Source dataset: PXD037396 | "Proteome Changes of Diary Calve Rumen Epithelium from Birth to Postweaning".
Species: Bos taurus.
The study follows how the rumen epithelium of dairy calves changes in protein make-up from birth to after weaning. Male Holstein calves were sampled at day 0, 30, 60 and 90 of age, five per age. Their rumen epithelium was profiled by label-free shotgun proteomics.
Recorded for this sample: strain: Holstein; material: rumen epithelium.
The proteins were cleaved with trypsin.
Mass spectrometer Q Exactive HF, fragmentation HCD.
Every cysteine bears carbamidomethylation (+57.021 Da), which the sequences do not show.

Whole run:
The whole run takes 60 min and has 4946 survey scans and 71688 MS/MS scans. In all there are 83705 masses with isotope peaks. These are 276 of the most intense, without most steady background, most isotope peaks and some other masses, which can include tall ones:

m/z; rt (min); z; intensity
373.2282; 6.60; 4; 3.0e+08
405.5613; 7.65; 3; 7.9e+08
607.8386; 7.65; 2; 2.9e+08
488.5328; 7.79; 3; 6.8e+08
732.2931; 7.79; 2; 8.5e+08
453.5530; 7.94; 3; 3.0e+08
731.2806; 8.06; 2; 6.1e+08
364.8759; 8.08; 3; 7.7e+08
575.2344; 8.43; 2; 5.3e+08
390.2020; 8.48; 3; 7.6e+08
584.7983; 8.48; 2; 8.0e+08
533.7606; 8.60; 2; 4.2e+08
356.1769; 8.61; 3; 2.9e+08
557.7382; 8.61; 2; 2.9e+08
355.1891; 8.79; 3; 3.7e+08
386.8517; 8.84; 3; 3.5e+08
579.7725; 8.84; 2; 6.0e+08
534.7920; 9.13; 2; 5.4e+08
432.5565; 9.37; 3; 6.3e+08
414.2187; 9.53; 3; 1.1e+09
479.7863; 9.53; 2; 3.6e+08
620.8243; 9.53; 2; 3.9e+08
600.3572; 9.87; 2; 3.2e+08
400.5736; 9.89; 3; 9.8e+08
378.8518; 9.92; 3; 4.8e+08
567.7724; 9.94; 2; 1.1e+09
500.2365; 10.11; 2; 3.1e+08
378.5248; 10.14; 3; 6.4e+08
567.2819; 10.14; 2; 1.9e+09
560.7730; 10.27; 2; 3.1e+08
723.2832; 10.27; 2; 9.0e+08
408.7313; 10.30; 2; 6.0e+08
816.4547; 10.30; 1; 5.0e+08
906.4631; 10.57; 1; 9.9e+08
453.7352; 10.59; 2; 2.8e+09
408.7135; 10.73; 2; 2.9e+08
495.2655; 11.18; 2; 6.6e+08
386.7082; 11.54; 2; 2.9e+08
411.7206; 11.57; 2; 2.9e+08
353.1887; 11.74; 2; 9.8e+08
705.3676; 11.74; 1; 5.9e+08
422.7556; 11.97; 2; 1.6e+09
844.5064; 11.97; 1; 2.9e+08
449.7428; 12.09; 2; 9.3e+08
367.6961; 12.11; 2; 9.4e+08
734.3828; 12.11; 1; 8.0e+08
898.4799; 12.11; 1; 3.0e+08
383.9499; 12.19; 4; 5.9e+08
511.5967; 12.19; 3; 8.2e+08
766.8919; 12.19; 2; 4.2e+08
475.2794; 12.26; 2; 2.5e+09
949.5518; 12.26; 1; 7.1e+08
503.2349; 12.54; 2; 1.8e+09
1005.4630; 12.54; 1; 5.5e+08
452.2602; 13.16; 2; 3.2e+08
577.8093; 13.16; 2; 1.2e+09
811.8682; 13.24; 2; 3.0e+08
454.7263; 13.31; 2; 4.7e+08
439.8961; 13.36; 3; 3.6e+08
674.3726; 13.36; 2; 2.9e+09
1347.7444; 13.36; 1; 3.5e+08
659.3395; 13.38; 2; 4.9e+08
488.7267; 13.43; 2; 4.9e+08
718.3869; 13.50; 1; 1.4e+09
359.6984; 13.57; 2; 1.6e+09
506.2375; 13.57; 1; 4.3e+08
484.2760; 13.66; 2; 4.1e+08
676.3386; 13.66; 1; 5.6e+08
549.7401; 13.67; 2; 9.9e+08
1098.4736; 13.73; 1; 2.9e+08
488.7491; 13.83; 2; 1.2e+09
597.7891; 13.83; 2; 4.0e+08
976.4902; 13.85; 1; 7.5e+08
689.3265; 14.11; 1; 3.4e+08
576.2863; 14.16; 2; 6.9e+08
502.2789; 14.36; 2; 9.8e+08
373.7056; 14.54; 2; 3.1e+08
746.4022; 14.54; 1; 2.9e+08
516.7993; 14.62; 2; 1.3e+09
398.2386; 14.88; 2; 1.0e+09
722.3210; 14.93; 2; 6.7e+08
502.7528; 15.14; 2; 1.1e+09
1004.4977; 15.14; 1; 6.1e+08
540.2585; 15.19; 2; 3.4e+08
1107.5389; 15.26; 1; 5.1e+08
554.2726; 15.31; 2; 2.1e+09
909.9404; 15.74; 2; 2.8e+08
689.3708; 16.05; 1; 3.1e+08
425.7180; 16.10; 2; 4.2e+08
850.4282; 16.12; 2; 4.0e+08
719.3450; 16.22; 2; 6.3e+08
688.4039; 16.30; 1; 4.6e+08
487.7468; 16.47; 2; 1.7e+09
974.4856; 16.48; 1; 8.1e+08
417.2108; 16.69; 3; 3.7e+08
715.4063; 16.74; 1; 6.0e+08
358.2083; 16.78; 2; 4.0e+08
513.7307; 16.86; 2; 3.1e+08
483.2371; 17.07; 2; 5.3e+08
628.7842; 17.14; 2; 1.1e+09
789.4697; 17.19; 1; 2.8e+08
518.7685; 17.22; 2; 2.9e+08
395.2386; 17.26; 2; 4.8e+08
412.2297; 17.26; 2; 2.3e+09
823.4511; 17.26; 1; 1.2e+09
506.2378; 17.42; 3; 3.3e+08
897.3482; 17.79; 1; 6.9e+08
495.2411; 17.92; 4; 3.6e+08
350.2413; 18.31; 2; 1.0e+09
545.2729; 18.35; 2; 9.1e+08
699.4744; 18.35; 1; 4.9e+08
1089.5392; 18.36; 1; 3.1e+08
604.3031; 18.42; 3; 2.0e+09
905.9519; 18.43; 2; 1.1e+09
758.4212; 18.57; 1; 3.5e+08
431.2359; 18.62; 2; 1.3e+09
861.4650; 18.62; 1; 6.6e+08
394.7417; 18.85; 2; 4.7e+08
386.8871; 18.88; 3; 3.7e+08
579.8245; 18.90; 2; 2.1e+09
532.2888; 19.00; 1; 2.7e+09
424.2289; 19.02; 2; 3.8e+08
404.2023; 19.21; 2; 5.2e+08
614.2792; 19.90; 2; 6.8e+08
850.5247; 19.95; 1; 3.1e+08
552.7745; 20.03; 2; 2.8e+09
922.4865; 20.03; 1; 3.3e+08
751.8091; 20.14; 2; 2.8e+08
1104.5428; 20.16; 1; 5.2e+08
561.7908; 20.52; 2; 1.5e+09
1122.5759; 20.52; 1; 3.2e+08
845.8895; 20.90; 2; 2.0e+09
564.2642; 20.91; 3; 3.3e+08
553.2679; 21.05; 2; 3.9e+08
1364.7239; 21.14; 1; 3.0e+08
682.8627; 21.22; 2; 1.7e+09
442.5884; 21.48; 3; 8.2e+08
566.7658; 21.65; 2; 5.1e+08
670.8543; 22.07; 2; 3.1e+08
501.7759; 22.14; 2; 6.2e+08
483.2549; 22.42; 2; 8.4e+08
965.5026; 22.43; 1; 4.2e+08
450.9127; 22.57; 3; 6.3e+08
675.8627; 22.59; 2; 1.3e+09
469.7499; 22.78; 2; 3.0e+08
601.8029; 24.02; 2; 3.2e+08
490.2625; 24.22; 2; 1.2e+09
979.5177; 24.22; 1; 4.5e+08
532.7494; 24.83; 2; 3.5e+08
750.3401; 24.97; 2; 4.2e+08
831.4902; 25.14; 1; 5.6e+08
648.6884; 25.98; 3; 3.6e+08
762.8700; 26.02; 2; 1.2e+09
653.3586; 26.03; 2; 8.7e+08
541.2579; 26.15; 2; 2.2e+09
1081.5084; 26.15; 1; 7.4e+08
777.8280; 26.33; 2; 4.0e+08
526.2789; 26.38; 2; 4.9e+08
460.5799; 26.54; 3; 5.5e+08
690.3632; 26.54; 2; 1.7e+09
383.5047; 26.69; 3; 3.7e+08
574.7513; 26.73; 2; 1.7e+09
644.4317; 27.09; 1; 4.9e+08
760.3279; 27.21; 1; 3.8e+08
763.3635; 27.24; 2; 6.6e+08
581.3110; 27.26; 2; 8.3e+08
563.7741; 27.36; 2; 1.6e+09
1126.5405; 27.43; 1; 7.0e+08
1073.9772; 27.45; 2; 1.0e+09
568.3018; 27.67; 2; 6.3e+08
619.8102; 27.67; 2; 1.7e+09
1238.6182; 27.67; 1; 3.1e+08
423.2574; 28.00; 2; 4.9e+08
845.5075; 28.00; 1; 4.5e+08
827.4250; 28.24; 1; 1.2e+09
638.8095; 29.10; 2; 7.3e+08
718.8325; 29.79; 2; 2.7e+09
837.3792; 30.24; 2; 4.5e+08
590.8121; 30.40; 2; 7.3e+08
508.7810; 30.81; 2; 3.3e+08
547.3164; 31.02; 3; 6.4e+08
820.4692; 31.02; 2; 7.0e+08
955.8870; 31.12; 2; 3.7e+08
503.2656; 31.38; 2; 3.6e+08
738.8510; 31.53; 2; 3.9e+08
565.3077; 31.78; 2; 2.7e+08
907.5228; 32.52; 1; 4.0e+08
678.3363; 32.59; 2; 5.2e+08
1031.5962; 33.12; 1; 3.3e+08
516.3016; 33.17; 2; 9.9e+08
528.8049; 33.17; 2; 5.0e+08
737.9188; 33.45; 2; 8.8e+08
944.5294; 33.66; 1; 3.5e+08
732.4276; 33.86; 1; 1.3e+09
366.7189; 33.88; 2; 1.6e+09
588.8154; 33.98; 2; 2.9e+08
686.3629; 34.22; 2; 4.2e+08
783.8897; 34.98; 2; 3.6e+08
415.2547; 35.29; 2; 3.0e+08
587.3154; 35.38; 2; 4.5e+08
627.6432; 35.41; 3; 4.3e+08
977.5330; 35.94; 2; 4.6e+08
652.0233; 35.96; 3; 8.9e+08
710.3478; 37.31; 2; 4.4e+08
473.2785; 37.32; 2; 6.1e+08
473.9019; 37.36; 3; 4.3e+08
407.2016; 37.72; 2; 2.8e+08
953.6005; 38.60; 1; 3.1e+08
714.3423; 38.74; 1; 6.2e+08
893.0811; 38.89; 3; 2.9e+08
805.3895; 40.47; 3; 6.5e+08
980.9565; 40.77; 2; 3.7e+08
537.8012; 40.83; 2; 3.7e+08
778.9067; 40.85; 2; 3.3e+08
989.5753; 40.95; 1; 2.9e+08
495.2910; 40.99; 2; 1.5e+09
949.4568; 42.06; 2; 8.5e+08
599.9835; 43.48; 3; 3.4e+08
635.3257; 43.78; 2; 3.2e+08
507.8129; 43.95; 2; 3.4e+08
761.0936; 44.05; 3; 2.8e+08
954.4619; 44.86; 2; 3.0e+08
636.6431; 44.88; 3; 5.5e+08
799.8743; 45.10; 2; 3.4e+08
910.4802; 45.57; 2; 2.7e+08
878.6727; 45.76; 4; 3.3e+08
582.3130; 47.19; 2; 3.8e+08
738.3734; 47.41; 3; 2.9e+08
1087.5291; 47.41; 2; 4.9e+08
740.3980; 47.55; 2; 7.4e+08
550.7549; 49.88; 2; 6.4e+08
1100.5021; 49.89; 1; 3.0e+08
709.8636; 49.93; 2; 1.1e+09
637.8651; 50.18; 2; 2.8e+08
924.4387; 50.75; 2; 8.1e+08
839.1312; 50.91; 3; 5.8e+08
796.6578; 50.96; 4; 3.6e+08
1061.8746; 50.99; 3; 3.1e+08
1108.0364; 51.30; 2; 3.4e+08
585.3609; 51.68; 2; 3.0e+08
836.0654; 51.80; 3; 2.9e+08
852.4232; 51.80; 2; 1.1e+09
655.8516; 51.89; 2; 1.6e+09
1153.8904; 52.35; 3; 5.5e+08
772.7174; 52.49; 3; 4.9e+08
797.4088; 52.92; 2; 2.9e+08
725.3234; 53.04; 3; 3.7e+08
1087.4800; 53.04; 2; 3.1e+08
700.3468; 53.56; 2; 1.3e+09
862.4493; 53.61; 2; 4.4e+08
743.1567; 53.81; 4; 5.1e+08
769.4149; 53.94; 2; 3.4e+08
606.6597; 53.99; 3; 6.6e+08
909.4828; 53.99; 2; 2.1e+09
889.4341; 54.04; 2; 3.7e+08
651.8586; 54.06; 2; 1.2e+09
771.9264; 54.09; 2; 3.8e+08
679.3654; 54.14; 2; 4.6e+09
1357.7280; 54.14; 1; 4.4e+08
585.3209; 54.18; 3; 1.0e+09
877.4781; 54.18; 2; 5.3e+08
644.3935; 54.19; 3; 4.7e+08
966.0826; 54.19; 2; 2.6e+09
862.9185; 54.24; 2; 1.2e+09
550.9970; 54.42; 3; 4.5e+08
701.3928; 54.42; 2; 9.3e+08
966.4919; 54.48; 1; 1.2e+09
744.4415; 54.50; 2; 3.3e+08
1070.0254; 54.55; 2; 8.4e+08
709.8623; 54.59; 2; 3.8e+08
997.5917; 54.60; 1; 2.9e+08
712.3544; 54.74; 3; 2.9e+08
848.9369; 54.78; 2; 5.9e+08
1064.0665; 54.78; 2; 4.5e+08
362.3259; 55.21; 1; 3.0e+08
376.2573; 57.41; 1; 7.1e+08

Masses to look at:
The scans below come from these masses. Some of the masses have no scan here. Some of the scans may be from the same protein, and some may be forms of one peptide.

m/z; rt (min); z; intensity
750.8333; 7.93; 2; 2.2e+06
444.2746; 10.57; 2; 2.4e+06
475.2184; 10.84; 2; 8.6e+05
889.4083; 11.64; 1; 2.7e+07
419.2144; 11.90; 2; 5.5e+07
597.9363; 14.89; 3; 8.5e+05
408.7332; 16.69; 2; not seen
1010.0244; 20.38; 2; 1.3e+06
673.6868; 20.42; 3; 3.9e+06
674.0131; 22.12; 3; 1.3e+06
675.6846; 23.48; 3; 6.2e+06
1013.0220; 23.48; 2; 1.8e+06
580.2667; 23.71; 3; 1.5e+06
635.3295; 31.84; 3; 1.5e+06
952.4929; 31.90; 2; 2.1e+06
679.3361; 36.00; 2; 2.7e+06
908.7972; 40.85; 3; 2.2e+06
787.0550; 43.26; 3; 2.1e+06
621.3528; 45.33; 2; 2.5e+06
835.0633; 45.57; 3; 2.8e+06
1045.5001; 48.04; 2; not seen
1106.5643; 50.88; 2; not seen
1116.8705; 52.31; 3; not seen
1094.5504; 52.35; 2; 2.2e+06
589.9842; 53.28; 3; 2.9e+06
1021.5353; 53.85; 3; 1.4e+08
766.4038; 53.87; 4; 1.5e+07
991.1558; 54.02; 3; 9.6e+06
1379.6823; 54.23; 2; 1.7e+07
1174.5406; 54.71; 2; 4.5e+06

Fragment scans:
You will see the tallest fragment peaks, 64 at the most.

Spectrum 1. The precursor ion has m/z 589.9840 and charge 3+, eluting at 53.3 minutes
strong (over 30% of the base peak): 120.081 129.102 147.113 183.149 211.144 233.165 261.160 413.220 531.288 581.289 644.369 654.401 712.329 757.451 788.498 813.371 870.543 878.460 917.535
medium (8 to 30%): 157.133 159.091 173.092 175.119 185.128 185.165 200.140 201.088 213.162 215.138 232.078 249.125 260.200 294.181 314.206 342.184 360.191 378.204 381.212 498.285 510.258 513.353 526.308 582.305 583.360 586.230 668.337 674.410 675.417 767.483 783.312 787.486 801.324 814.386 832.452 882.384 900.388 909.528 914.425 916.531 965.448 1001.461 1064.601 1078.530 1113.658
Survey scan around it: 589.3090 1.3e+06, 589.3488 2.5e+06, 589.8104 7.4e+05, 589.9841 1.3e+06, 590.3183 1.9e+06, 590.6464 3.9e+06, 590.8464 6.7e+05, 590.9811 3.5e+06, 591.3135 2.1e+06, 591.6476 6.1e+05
Assignment: KLPLMALSTTMAESFK
Assignment confidence: 99%
From: SH3 domain binding protein 1 (SH3BP1, E1BH11)
Assignments: 120.081 (imm. F) | 129.102 (y1-H2O) | 147.113 (y1) | 294.181 (y2) | 342.184 (int PLM) | 381.212 (y3) | 413.220 (int PLMA) | 510.258 (y4) | 526.308 (int PLMAL) | 581.289 (y5) | 583.360 (b5) | 654.401 (b6) | 712.329 (y6) | 767.483 (b7) | 813.371 (y7) | 914.425 (y8) | 1001.461 (y9)
Probably co-isolated: ACADPAAGSVILLENLR (3+, m/z 590.64): 175.119 (y1) | 531.288 (y4) | 586.230 (b6) | 644.369 (y5) | 757.451 (y6) | 870.543 (y7) | 900.388 (b10) | 1113.658 (y10)

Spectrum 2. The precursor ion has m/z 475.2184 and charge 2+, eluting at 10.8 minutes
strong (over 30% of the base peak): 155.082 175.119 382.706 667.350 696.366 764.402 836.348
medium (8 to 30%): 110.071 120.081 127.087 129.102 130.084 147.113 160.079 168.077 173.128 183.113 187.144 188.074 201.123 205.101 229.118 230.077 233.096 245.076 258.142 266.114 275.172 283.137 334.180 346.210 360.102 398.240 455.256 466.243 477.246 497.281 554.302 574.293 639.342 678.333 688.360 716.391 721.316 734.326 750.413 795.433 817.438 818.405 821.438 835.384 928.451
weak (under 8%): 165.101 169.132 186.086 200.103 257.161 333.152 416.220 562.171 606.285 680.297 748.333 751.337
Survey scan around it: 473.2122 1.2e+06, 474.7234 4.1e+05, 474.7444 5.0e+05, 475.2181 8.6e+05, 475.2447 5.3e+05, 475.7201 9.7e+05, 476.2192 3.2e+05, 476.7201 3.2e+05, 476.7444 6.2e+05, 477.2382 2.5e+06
Assignment: LDDEMAQK
Assignment confidence: 99%
From: Myosin-11 (MYH11, A0A3Q1LWN6)
Assignments: 129.102 (y1-H2O) | 130.084 (y1-NH3) | 147.113 (y1) | 201.123 (a2) | 229.118 (b2) | 257.161 (y2-H2O) | 258.142 (y2-NH3) | 275.172 (y2) | 346.210 (y3) | 477.246 (y4) | 606.285 (y5) | 721.316 (y6) | 836.348 (y7)
Probably co-isolated: GPVGPSGPPGK (2+, m/z 475.26): 155.082 (b2) | 398.240 (y4) | 639.342 (y7) | 696.366 (y8) | 795.433 (y9)

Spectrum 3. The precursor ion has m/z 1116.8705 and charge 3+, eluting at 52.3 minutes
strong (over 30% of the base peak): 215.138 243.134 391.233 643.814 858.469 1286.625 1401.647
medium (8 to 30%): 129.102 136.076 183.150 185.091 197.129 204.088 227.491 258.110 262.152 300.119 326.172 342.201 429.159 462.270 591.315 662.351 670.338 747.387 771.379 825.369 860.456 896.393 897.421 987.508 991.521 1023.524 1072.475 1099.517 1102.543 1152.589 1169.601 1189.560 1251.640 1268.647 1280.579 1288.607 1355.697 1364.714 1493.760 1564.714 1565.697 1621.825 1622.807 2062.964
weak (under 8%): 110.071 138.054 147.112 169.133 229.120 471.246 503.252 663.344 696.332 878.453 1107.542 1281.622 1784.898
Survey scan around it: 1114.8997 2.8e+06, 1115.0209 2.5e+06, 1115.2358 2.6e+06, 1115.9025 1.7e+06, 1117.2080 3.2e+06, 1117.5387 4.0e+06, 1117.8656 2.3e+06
Assignment: IEVEQALAHPYLEQYYDPSDEPVAEAPFK
Assignment confidence: 99%
From: Mitogen-activated protein kinase 1 (MAPK1, P46196)
Assignments: 110.071 (imm. H) | 129.102 (y1-H2O) | 136.076 (imm. Y) | 147.112 (y1) | 169.133 (int PV-CO) | 185.091 (int PS) | 197.129 (int PV) | 215.138 (a2) | 229.120 (int EV) | 243.134 (b2) | 258.110 (int EQ) | 300.119 (int DPS) | 326.172 (int EPV) | 342.201 (b3) | 391.233 (y3) | 429.159 (int PSDE) | 462.270 (y4) | 471.246 (b4) | 503.252 (int PYLE) | 591.315 (y5) | 643.814 (y12^2+) | 662.351 (y6) | 670.338 (b6) | 747.387 (b13^2+) | 858.469 (y8) | 987.508 (y9) | 991.521 (b9) | 1102.543 (y10) | 1189.560 (y11) | 1251.640 (b11) | 1286.625 (y12) | 1364.714 (b12) | 1401.647 (y13) | 1493.760 (b13) | 1564.714 (y14) | 1621.825 (b14) | 1784.898 (b15) | 2062.964 (b17)

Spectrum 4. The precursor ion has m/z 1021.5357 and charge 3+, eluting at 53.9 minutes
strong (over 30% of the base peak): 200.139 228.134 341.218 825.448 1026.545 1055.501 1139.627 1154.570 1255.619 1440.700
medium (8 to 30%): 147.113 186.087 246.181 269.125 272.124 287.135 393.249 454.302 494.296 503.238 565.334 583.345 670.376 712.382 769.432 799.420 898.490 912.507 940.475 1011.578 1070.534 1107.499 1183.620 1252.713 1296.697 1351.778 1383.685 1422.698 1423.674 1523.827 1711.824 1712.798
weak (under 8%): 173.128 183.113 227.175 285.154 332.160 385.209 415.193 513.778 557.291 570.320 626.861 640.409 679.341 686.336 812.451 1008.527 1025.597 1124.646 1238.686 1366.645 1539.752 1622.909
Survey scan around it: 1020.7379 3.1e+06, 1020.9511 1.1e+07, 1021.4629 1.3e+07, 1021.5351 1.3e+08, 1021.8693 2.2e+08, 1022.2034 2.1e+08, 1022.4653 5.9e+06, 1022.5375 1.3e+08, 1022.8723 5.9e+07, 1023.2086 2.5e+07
Assignment: NIILEEGKEILVGDVGQTVDDPYATFVK
Assignment confidence: 99%
From: Cofilin-1 (CFL1, Q5E9F7)
Assignments: 147.113 (y1) | 186.087 (int GQ) | 200.139 (a2) | 227.175 (int II) | 228.134 (b2) | 246.181 (y2) | 269.125 (int GQT-H2O) | 272.124 (int VGD) | 285.154 (int VGQ) | 287.135 (int GQT) | 332.160 (int PYA) | 341.218 (b3) | 385.209 (int LVGD) | 393.249 (y3) | 454.302 (b4) | 494.296 (y4) | 513.778 (b9^2+) | 565.334 (y5) | 570.320 (b10^2+) | 583.345 (b5) | 626.861 (b11^2+) | 679.341 (int PYATFV) | 712.382 (b6) | 825.448 (y7) | 940.475 (y8) | 1008.527 (b9-H2O) | 1026.545 (b9) | 1055.501 (y9) | 1139.627 (b10) | 1154.570 (y10) | 1252.713 (b11) | 1255.619 (y11) | 1351.778 (b12) | 1366.645 (y12-NH3) | 1383.685 (y12) | 1422.698 (y13-H2O) | 1423.674 (y13-NH3) | 1440.700 (y13) | 1523.827 (b14) | 1622.909 (b15) | 1711.824 (y16)

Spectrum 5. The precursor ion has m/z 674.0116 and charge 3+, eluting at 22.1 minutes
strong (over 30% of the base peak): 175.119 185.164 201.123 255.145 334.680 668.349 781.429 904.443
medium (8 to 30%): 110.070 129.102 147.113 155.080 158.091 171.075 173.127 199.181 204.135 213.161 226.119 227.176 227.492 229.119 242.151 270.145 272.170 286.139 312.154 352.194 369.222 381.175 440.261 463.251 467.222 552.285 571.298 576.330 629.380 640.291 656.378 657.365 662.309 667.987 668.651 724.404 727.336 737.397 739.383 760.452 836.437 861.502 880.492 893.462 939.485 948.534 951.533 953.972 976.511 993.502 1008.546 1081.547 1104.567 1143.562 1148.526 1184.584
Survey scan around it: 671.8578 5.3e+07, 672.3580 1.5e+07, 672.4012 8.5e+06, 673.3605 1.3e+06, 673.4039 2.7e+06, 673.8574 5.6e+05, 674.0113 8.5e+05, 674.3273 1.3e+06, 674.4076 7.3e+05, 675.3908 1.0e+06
Assignment: IVAERPGTN[+0.9840]STGPAPMAPPR
Assignment confidence: 85%
From: Transcription intermediary factor 1-beta (TRIM28, E1BJG5)
Assignments: 155.080 (int PG) | 158.091 (y1-NH3) | 175.119 (y1) | 185.164 (a2) | 213.161 (b2) | 226.119 (int GPA) | 255.145 (y2-NH3) | 272.170 (y2) | 334.680 (y6^2+) | 352.194 (y3-NH3) | 369.222 (y3) | 440.261 (y4) | 571.298 (y5) | 668.349 (y6) | 739.383 (y7) | 836.437 (y8) | 893.462 (y9) | 904.443 (y18^2+) | 939.485 (b9) | 953.972 (y19^2+) | 976.511 (y10-H2O) | 1081.547 (y11) | 1184.584 (b12)

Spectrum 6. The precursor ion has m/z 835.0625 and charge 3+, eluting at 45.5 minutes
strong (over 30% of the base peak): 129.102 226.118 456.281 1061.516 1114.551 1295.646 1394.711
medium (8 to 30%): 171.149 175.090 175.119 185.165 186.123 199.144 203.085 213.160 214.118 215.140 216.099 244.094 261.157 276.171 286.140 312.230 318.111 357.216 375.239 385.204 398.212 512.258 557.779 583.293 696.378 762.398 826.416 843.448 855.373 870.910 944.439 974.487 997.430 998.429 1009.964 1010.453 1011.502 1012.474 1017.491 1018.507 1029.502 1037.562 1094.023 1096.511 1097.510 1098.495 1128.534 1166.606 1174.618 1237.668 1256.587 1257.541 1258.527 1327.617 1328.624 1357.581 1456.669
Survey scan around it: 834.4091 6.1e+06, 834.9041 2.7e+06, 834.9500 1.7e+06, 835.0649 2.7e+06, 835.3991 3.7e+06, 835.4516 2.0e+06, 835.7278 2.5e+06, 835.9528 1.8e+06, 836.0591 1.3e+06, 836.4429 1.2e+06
Assignment: MADPQSIQESQNLSMFLANHNK
Assignment confidence: 99%
From: Cytoplasmic FMR1-interacting protein (CYFIP1, E1BN47)
Assignments: 129.102 (y1-H2O) | 175.090 (a2) | 203.085 (b2) | 261.157 (y2) | 318.111 (b3) | 398.212 (y3) | 512.258 (y4) | 583.293 (y5) | 696.378 (y6) | 826.416 (y7-NH3) | 843.448 (y7) | 974.487 (y8) | 1061.516 (y9) | 1174.618 (y10)

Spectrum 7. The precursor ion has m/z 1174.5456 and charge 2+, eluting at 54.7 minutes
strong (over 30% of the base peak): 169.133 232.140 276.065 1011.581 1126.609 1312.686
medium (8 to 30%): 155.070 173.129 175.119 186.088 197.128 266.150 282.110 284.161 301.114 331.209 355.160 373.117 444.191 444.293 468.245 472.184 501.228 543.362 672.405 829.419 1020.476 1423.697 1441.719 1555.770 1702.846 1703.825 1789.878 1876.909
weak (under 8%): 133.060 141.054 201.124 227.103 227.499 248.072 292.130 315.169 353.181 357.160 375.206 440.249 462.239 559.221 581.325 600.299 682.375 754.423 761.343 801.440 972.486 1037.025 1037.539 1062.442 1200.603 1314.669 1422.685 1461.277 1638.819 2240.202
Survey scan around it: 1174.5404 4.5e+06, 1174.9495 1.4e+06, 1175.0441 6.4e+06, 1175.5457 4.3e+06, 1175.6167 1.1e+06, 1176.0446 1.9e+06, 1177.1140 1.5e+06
Assignment: DCPVSSFNEWDPLEEVIVGR
Assignment confidence: 99%
From: Glycine amidinotransferase, mitochondrial (GATM, Q2HJ74)
Assignments: 169.133 (int PV-CO) | 175.119 (y1) | 197.128 (int PV) | 232.140 (y2) | 248.072 (a2) | 266.150 (int PVS-H2O) | 276.065 (b2) | 284.161 (int PVS) | 331.209 (y3) | 357.160 (int CPV) | 373.117 (b3) | 444.191 (a4) | 444.293 (y4) | 472.184 (b4) | 543.362 (y5) | 559.221 (b5) | 672.405 (y6) | 801.440 (y7) | 1011.581 (y9) | 1037.025 (y18^2+) | 1126.609 (y10) | 1312.686 (y11) | 1555.770 (y13) | 1702.846 (y14) | 1789.878 (y15) | 1876.909 (y16)

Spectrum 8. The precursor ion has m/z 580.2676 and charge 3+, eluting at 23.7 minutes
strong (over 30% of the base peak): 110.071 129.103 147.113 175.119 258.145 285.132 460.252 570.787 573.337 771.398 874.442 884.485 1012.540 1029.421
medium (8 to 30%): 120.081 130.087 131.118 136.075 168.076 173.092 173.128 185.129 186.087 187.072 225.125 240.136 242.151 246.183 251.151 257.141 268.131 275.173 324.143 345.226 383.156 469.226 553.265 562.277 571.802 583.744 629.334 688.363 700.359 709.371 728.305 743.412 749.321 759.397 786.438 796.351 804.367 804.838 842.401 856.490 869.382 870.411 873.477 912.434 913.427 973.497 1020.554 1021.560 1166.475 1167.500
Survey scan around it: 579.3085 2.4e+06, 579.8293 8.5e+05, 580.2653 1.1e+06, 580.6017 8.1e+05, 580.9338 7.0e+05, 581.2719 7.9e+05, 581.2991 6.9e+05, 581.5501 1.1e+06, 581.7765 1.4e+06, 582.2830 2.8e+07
Assignment: IQSMLHCCGVTNYR
Assignment confidence: 99%
From: Tetraspanin-6 (TSPAN6, Q32KU6)
Assignments: 110.071 (imm. H) | 136.075 (imm. Y) | 175.119 (y1) | 225.125 (b2-NH3) | 240.136 (int GVT-H2O) | 242.151 (b2) | 258.145 (int GVT) | 268.131 (y4-H2O^2+) | 553.265 (y4) | 583.744 (y9^2+) | 709.371 (y6) | 749.321 (y12^2+) | 804.838 (y13-NH3^2+) | 842.401 (a7) | 869.382 (y7) | 870.411 (b7) | 1029.421 (y8) | 1166.475 (y9)

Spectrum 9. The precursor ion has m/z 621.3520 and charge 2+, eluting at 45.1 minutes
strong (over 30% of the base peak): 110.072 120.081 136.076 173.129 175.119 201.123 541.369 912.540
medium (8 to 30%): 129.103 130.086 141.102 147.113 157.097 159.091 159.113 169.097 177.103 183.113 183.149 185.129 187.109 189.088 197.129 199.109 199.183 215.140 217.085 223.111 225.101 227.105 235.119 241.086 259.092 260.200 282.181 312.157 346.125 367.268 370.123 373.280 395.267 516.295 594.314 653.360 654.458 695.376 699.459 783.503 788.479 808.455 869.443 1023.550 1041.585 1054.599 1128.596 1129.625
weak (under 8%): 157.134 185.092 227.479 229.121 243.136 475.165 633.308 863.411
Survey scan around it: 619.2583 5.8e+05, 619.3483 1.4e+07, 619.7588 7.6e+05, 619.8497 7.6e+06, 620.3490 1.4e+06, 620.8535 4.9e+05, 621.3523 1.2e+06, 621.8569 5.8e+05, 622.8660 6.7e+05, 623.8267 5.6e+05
Assignment: LSEEELPAILK
Assignment confidence: 99%
From: SH3 domain binding protein 1 (SH3BP1, E1BH11)
Assignments: 129.103 (y1-H2O) | 130.086 (y1-NH3) | 147.113 (y1) | 173.129 (a2) | 183.113 (b2-H2O) | 201.123 (b2) | 260.200 (y2) | 282.181 (int LPA) | 312.157 (b3-H2O) | 346.125 (int SEE) | 373.280 (y3) | 395.267 (int LPAI) | 475.165 (int SEEE) | 541.369 (y5) | 654.458 (y6) | 783.503 (y7) | 912.540 (y8) | 1041.585 (y9) | 1128.596 (y10)

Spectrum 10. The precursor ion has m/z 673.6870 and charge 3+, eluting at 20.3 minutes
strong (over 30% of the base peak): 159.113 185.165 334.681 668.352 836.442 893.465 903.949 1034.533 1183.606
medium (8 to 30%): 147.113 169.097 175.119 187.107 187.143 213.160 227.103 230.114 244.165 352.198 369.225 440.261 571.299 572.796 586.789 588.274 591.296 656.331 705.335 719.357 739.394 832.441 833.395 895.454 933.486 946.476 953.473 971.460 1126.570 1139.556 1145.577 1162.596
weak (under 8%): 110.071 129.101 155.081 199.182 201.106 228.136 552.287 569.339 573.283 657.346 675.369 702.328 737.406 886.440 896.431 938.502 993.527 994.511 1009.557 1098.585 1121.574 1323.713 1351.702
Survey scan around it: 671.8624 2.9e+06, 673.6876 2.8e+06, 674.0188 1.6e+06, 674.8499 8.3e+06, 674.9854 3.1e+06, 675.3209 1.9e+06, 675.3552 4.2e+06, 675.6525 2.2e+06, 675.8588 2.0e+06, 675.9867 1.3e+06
Against scan 5, this peptide measures about 0.97 Da lighter. Shared peaks include scan 5's y3, y4, y5, y6, y6^2+, y7, y8 and y9. Moved by the same mass, divided by the ion's charge: that scan's b9 to 938.502, b12 to 1183.606, y18^2+ to 903.949.
Assignment: IVAERPGTNSTGPAPMAPPR
Assignment confidence: 99%
From: Transcription intermediary factor 1-beta (TRIM28, E1BJG5)
Assignments: 155.081 (int PG) | 169.097 (int PA) | 175.119 (y1) | 185.165 (a2) | 213.160 (b2) | 334.681 (y6^2+) | 352.198 (y3-NH3) | 369.225 (y3) | 440.261 (y4) | 569.339 (b5) | 571.299 (y5) | 668.352 (y6) | 739.394 (y7) | 836.442 (y8) | 893.465 (y9) | 903.949 (y18^2+) | 938.502 (b9) | 994.511 (y10) | 1183.606 (b12) | 1351.702 (b14)

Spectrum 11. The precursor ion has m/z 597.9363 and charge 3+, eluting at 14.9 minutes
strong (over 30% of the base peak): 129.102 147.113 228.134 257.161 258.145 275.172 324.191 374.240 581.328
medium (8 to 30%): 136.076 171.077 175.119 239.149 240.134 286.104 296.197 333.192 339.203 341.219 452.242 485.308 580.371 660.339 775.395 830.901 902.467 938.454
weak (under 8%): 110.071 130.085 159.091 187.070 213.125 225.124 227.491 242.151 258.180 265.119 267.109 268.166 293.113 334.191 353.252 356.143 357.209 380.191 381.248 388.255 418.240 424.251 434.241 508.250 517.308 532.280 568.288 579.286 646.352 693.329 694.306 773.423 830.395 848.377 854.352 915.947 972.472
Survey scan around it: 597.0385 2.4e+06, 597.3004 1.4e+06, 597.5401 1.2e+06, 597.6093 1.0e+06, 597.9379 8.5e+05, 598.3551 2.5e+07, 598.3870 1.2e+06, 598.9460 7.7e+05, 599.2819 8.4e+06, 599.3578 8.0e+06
Assignment: HELQAN[+0.9840]CYEEVKDR
Assignment confidence: 90%
From: Cofilin-1 (CFL1, Q5E9F7)
Assignments: 110.071 (imm. H) | 136.076 (imm. Y) | 175.119 (y1) | 267.109 (b2) | 380.191 (b3) | 418.240 (y3) | 508.250 (b4) | 517.308 (y4) | 579.286 (b5) | 646.352 (y5) | 694.306 (b6) | 775.395 (y6) | 854.352 (b7) | 938.454 (y7)

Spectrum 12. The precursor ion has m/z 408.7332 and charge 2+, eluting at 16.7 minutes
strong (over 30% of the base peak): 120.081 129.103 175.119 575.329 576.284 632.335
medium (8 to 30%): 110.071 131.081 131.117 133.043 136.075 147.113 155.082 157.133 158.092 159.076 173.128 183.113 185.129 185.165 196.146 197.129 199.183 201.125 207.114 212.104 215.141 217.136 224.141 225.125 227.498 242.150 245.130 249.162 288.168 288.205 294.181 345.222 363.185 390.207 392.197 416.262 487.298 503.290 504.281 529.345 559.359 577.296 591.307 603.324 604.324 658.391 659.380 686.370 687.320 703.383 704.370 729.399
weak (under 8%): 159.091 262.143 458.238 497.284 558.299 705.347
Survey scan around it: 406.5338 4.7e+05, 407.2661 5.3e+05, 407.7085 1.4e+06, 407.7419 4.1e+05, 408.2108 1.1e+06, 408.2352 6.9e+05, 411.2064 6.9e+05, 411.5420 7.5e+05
Assignment: SAEIAGIR
Assignment confidence: 99%
From: Molybdopterin synthase sulfur carrier subunit (MOCS2, A0AAF7A994)
Assignments: 131.081 (a2) | 158.092 (y1-NH3) | 159.076 (b2) | 175.119 (y1) | 288.205 (y2) | 345.222 (y3) | 416.262 (y4) | 529.345 (y5) | 658.391 (y6)

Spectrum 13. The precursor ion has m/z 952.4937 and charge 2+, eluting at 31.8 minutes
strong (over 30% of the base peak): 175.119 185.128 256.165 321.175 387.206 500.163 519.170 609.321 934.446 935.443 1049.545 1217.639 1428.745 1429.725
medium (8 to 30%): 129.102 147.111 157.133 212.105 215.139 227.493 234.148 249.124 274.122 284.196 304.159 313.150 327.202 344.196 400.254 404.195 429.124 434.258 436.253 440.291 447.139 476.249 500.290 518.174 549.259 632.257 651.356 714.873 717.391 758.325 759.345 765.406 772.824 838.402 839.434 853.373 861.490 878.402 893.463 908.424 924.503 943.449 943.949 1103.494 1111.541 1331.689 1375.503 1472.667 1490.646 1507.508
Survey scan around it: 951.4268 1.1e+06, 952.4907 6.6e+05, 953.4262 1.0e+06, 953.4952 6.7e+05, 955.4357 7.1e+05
Assignment: FTLNPNPAGVQNPHIER
Assignment confidence: 99%
From: Dual specificity mitogen-activated protein kinase kinase 4 (MAP2K4, A0AAA9T950)
Assignments: 175.119 (y1) | 249.124 (b2) | 304.159 (y2) | 344.196 (b3-H2O) | 476.249 (b4) | 609.321 (y11^2+) | 651.356 (y5) | 714.873 (y13^2+) | 765.406 (y6) | 838.402 (b8-NH3) | 893.463 (y7) | 1049.545 (y9) | 1217.639 (y11) | 1331.689 (y12) | 1428.745 (y13)

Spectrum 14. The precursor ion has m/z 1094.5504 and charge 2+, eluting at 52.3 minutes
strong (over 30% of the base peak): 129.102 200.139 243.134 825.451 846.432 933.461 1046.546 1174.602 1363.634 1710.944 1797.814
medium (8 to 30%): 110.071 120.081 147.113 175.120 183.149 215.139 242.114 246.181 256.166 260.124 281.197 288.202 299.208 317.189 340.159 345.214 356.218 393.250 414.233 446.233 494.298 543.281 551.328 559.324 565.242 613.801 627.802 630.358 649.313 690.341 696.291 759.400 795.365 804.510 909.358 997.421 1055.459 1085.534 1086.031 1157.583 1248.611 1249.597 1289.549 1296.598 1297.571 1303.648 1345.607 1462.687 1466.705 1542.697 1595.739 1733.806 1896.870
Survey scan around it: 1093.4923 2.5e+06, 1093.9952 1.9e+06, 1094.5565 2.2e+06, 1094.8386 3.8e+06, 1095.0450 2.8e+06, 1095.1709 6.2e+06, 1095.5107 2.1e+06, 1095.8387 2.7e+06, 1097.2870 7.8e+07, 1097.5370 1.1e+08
Compared with scan 4, the neutral mass is about 874.50 Da lighter. The peaks in common include that scan's y1, y2, y3, y4 and y7.
Assignment: EILVGDVGQTVDDPYATFVK with a sodium ion in place of a proton (+21.982 Da) (unlocalised)
Assignment confidence: 90%
From: Cofilin-1 (CFL1, Q5E9F7)
Assignments: 120.081 (imm. F) | 129.102 (y1-H2O) | 147.113 (y1) | 215.139 (a2) | 243.134 (b2) | 246.181 (y2) | 356.218 (b3) | 393.250 (y3) | 494.298 (y4) | 825.451 (y7) | 1085.534 (p-H2O^2+) | 1086.031 (p-NH3^2+) | 1248.611 (b12) | 1363.634 (b13) | 1462.687 (y13) | 1733.806 (y16)

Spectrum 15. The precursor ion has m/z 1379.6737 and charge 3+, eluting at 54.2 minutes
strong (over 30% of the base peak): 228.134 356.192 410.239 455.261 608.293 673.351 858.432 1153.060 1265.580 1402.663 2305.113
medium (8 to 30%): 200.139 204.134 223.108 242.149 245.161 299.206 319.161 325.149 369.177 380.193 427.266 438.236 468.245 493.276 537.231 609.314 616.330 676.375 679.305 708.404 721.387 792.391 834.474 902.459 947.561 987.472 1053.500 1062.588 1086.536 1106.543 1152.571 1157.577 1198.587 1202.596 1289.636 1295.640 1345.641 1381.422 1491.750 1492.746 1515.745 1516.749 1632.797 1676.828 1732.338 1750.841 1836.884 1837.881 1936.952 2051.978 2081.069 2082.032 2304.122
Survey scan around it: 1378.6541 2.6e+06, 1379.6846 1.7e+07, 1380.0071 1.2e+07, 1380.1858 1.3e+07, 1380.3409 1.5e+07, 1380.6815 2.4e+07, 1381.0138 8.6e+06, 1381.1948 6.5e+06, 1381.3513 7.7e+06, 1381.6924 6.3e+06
Assignment: SYPGPQLDILIDQGKEDEFLSDGQLLPDNFIAACTEK
Assignment confidence: 60%
From: S-formylglutathione hydrolase (ESD, Q08E20), if the peptide is right
Assignments: 223.108 (a2) | 537.231 (y4) | 679.305 (y6) | 792.391 (y7) | 1053.500 (y9) | 1265.580 (y11) | 1295.640 (b12-NH3) | 1491.750 (y13) | 1492.746 (y13 M+1) | 1676.828 (y15)
Probably co-isolated: GGIQVPGVDVSSFLGGMAVEGQGPSLDGK (2+, m/z 1379.69): 204.134 (y2) | 228.134 (b3) | 319.161 (y3) | 356.192 (b4) | 455.261 (b5) | 616.330 (y6) | 673.351 (y7) | 708.404 (b8) | 858.432 (y9) | 987.472 (y10) | 1086.536 (y11) | 1157.577 (y12) | 1345.641 (y14) | 1402.663 (y15) | 1515.745 (y16) | 1836.884 (y19) | 2304.122 (y24)

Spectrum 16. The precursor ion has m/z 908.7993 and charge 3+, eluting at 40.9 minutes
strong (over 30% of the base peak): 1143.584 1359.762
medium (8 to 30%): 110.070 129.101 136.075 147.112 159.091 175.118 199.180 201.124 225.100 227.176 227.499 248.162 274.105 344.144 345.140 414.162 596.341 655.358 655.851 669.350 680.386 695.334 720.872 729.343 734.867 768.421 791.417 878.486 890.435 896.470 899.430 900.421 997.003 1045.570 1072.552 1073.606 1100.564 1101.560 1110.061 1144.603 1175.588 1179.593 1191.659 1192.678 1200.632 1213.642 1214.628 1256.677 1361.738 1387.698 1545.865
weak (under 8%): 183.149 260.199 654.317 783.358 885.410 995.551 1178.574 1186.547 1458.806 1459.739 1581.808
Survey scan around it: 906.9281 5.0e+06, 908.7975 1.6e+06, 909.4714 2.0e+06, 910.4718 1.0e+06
Assignment: LLAAHCIVGHQHMIPENALEEITK
Assignment confidence: 99%
From: Nuclear receptor-binding protein (NRBP1, A0AAA9S957)
Assignments: 110.070 (imm. H) | 129.101 (y1-H2O) | 147.112 (y1) | 199.180 (a2) | 227.176 (b2) | 248.162 (y2) | 669.350 (b12^2+) | 734.867 (b13^2+) | 791.417 (b14^2+) | 878.486 (b8) | 997.003 (b18^2+) | 1072.552 (b10) | 1110.061 (y19^2+) | 1143.584 (y10) | 1178.574 (y20^2+) | 1200.632 (b11) | 1256.677 (y11) | 1387.698 (y12) | 1581.808 (b14)

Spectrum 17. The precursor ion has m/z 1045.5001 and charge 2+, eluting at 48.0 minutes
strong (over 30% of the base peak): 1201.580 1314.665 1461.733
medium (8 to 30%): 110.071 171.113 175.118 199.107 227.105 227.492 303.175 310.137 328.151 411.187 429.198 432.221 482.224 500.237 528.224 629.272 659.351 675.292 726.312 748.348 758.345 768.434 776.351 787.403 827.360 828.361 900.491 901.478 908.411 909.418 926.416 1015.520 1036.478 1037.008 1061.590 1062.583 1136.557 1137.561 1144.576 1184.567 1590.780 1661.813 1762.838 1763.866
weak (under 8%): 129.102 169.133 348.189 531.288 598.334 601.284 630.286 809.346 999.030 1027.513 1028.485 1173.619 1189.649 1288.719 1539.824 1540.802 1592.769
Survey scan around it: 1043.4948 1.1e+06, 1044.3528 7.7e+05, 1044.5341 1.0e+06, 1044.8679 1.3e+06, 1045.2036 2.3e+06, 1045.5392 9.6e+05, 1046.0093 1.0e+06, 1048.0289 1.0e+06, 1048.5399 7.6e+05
Assignment: TPETAEFLGEDLQQVEQR
Assignment confidence: 99%
From: SH3 domain binding protein 1 (SH3BP1, E1BH11)
Assignments: 171.113 (a2) | 175.118 (y1) | 199.107 (b2) | 227.105 (int PE) | 303.175 (y2) | 310.137 (b3-H2O) | 328.151 (b3) | 411.187 (b4-H2O) | 429.198 (b4) | 432.221 (y3) | 482.224 (b5-H2O) | 500.237 (b5) | 531.288 (y4) | 601.284 (y10^2+) | 629.272 (b6) | 659.351 (y5) | 748.348 (a7) | 758.345 (b7-H2O) | 776.351 (b7) | 787.403 (y6) | 900.491 (y7) | 1015.520 (y8) | 1037.008 (p-NH3^2+) | 1144.576 (y9) | 1184.567 (y10-NH3) | 1201.580 (y10) | 1314.665 (y11) | 1461.733 (y12) | 1590.780 (y13) | 1661.813 (y14) | 1762.838 (y15)

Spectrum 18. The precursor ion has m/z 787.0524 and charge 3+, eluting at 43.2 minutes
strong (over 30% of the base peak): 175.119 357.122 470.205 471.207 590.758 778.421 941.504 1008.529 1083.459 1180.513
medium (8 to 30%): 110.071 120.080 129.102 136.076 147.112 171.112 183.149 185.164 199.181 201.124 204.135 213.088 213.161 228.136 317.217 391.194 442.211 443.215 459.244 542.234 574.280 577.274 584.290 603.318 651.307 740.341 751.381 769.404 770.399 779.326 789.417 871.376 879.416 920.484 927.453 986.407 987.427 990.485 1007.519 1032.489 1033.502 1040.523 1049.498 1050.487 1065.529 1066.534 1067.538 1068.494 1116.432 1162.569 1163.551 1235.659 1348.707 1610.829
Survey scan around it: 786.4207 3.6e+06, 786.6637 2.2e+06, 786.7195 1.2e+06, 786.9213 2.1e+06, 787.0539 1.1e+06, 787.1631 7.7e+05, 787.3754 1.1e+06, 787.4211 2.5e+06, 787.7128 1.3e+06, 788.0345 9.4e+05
Assignment: KVEQCKDEYLADLYHFATK via the M+1 peak
Assignment confidence: 40%
From: SH3 domain binding protein 1 (SH3BP1, E1BH11), if the peptide is right
Assignments: 110.071 (imm. H) | 120.080 (imm. F) | 129.102 (y1-H2O) | 136.076 (imm. Y) | 147.112 (y1) | 590.758 (b9^2+) | 603.318 (y5) | 740.341 (b12^2+) | 871.376 (b7-NH3) | 1065.529 (y9) | 1066.534 (y9 M+1) | 1067.538 (y9 M+2) | 1180.513 (b9)

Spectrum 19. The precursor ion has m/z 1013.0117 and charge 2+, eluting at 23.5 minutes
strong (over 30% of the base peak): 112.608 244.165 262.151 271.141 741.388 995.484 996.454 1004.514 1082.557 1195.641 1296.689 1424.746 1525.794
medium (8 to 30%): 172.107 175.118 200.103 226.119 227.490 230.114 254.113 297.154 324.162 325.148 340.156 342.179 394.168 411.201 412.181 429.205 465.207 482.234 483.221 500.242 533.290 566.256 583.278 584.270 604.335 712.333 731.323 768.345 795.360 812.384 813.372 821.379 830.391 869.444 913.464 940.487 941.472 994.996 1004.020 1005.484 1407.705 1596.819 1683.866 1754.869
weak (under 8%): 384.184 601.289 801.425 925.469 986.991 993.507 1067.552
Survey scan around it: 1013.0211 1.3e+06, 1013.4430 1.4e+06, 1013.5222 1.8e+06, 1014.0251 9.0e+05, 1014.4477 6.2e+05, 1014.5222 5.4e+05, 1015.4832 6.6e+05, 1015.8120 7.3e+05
Assignment: QAAASATQTIAAAQHATSTPK
Assignment confidence: 90%
From: Talin 1 (TLN1, A0AAA9RW41)
Assignments: 172.107 (a2) | 200.103 (b2) | 230.114 (int TQ) | 244.165 (y2) | 254.113 (b3-NH3) | 271.141 (b3) | 324.162 (b4-H2O) | 325.148 (b4-NH3) | 342.179 (b4) | 411.201 (b5-H2O) | 412.181 (b5-NH3) | 429.205 (b5) | 482.234 (b6-H2O) | 483.221 (b6-NH3) | 500.242 (b6) | 533.290 (y5) | 583.278 (b7-H2O) | 584.270 (b7-NH3) | 601.289 (b7) | 604.335 (y6) | 712.333 (b8-NH3) | 741.388 (y7) | 812.384 (b9-H2O) | 813.372 (b9-NH3) | 830.391 (b9) | 869.444 (y8) | 913.464 (y19^2+) | 925.469 (b10-H2O) | 940.487 (y9) | 993.507 (y10-H2O) | 1004.020 (p-H2O^2+) | 1004.514 (p-NH3^2+) | 1067.552 (b12-H2O) | 1082.557 (y11) | 1195.641 (y12) | 1296.689 (y13) | 1407.705 (y14-NH3) | 1424.746 (y14) | 1525.794 (y15) | 1596.819 (y16) | 1683.866 (y17) | 1754.869 (y18)

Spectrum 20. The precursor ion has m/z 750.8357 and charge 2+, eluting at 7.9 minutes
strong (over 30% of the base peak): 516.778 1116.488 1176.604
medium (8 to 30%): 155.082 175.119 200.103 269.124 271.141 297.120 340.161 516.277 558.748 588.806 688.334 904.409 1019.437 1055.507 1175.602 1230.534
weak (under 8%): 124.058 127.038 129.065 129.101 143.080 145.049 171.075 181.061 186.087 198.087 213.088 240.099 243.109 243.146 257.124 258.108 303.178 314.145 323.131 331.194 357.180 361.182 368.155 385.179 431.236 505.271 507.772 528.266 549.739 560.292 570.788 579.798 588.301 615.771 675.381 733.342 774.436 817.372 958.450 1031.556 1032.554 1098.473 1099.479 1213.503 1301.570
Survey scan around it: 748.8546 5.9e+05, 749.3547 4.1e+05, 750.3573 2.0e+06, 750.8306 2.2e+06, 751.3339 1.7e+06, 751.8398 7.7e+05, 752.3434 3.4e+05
Assignment: GAAANPDSEEQQQR
Assignment confidence: 99%
From: Talin 1 (TLN1, A0AAA9RW41)
Assignments: 129.065 (b2) | 143.080 (int AA) | 175.119 (y1) | 186.087 (int AN) | 200.103 (b3) | 213.088 (int PD) | 240.099 (int EQ-H2O) | 243.146 (a4) | 257.124 (int QQ) | 258.108 (int EQ) | 271.141 (b4) | 303.178 (y2) | 368.155 (b5-NH3) | 385.179 (b5) | 431.236 (y3) | 549.739 (y9-H2O^2+) | 558.748 (y9^2+) | 615.771 (y10^2+) | 688.334 (y5) | 817.372 (y6) | 904.409 (y7) | 1019.437 (y8) | 1098.473 (y9-H2O) | 1116.488 (y9) | 1213.503 (y10-NH3) | 1230.534 (y10) | 1301.570 (y11)

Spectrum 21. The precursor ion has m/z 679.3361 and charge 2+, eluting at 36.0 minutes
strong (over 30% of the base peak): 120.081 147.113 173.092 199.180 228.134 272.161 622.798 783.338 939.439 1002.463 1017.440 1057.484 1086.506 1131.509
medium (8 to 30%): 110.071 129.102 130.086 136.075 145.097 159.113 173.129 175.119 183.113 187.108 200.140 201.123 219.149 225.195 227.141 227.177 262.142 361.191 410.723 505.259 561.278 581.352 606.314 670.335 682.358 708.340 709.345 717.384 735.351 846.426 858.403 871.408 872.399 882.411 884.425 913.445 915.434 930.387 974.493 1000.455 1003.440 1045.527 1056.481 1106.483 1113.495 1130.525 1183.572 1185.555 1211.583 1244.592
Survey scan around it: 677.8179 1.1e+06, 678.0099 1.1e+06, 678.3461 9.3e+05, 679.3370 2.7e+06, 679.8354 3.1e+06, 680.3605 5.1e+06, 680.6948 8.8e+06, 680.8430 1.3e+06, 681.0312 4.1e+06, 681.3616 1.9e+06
Assignment: TAVFGFETQETK
Assignment confidence: 99%
From: Major vault protein (MVP, Q3SYU9)
Assignments: 120.081 (imm. F) | 129.102 (y1-H2O) | 130.086 (y1-NH3) | 145.097 (a2) | 147.113 (y1) | 173.092 (b2) | 272.161 (b3) | 505.259 (y4) | 606.314 (y5) | 670.335 (p-H2O^2+) | 735.351 (y6) | 882.411 (y7) | 939.439 (y8) | 1086.506 (y9)

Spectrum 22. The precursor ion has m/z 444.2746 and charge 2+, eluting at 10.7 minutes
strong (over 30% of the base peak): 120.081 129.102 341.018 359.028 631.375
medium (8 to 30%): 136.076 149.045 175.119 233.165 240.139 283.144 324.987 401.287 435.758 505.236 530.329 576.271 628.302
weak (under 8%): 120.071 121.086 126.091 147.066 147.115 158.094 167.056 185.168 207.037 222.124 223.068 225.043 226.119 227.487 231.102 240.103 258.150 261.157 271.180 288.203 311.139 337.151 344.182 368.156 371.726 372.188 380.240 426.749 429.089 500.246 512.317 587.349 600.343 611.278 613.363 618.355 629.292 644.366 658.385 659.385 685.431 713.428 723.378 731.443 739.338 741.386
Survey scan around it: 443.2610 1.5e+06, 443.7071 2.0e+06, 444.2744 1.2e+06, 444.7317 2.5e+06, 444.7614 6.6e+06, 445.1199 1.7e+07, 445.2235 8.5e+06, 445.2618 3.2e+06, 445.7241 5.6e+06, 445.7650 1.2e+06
Assignment: RLVGSSLR
Assignment confidence: 85%
From: SH3 domain binding protein 1 (SH3BP1, E1BH11)
Assignments: 158.094 (y1-NH3) | 175.119 (y1) | 271.180 (y2-NH3) | 288.203 (y2) | 435.758 (p-NH3^2+) | 600.343 (b6) | 618.355 (y6) | 685.431 (a7) | 713.428 (b7) | 731.443 (y7)

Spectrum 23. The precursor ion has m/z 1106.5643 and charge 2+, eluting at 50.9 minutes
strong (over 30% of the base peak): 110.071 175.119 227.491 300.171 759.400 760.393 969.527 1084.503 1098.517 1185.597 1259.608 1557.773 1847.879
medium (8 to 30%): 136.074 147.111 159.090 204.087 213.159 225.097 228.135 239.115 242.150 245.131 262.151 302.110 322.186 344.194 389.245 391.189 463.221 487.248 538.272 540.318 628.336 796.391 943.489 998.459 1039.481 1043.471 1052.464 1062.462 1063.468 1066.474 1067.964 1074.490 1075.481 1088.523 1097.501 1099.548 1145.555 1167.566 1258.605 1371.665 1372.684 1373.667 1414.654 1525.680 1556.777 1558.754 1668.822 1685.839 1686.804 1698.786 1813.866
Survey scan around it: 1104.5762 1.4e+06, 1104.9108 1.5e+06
Assignment: LWVQQ[+0.9840]GQLCEPLPSLAESR
Assignment confidence: 15%
Could also be: LWVQQGQ[+0.9840]LCEPLPSLAESR (10%); LWVQQGQLCEPLPSLAESR via the M+1 peak (10%)
From: Nicotinate phosphoribosyltransferase (NAPRT, A5PK51), if the peptide is right
Assignments, taking the likeliest candidate: 159.090 (imm. W) | 175.119 (y1) | 262.151 (y2) | 300.171 (b2) | 391.189 (y3) | 759.400 (y7) | 969.527 (y9) | 1097.501 (b9-NH3) | 1258.605 (y11) | 1259.608 (y11 M+1) | 1556.777 (y14) | 1557.773 (y14 M+1) | 1668.822 (y15-NH3) | 1685.839 (y15) | 1813.866 (y16)

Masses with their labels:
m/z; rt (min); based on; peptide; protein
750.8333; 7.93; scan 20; GAAANPDSEEQQQR; TLN1
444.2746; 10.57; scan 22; RLVGSSLR; SH3BP1
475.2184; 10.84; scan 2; LDDEMAQK; MYH11
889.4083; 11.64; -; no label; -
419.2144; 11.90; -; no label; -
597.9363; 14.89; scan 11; HELQAN[+0.9840]CYEEVKDR; CFL1
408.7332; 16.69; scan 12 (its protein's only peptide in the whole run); SAEIAGIR; MOCS2 (rests on one peptide)
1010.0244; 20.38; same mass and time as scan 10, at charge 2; IVAERPGTNSTGPAPMAPPR; TRIM28
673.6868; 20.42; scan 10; IVAERPGTNSTGPAPMAPPR; TRIM28
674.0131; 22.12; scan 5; IVAERPGTN[+0.9840]STGPAPMAPPR; TRIM28
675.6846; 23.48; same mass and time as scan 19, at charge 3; QAAASATQTIAAAQHATSTPK; TLN1
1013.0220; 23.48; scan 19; QAAASATQTIAAAQHATSTPK; TLN1
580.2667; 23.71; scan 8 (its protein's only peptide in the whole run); IQSMLHCCGVTNYR; TSPAN6 (rests on one peptide)
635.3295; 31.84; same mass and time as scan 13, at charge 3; FTLNPNPAGVQNPHIER; MAP2K4
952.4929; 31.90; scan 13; FTLNPNPAGVQNPHIER; MAP2K4
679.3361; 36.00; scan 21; TAVFGFETQETK; MVP
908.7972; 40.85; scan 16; LLAAHCIVGHQHMIPENALEEITK; NRBP1
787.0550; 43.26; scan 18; KVEQCKDEYLADLYHFATK via the M+1 peak (only a guess); SH3BP1, if the peptide is right
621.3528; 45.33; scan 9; LSEEELPAILK; SH3BP1
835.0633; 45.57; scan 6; MADPQSIQESQNLSMFLANHNK; CYFIP1
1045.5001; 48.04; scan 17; TPETAEFLGEDLQQVEQR; SH3BP1
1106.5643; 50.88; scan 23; LWVQQ[+0.9840]GQLCEPLPSLAESR (only a guess); NAPRT, if the peptide is right
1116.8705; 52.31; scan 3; IEVEQALAHPYLEQYYDPSDEPVAEAPFK; MAPK1
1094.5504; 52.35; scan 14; EILVGDVGQTVDDPYATFVK + a sodium ion in place of a proton (+21.982 Da) (site open); CFL1
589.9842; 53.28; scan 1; KLPLMALSTTMAESFK; SH3BP1
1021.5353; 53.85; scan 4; NIILEEGKEILVGDVGQTVDDPYATFVK; CFL1
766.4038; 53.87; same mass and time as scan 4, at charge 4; NIILEEGKEILVGDVGQTVDDPYATFVK; CFL1
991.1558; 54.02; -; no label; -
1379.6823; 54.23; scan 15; SYPGPQLDILIDQGKEDEFLSDGQLLPDNFIAACTEK (uncertain); ESD, if the peptide is right
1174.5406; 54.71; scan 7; DCPVSSFNEWDPLEEVIVGR; GATM

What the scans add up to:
- Scans 1, 9, 17 and 22: 4 peptides of SH3 domain binding protein 1 (SH3BP1, E1BH11). These scans cover residues 21-38, 71-86, 130-140 and 600-607 of its 693 residues. Scan 18 may belong here too.
- Scans 4, 11 and 14: 3 peptides of Cofilin-1 (CFL1, Q5E9F7). These scans cover residues 46-73 and 133-146 of its 166 residues.
- Scans 19 and 20: 2 peptides of Talin 1 (TLN1, A0AAA9RW41). These scans cover residues 893-906 and 940-960 of its 2558 residues.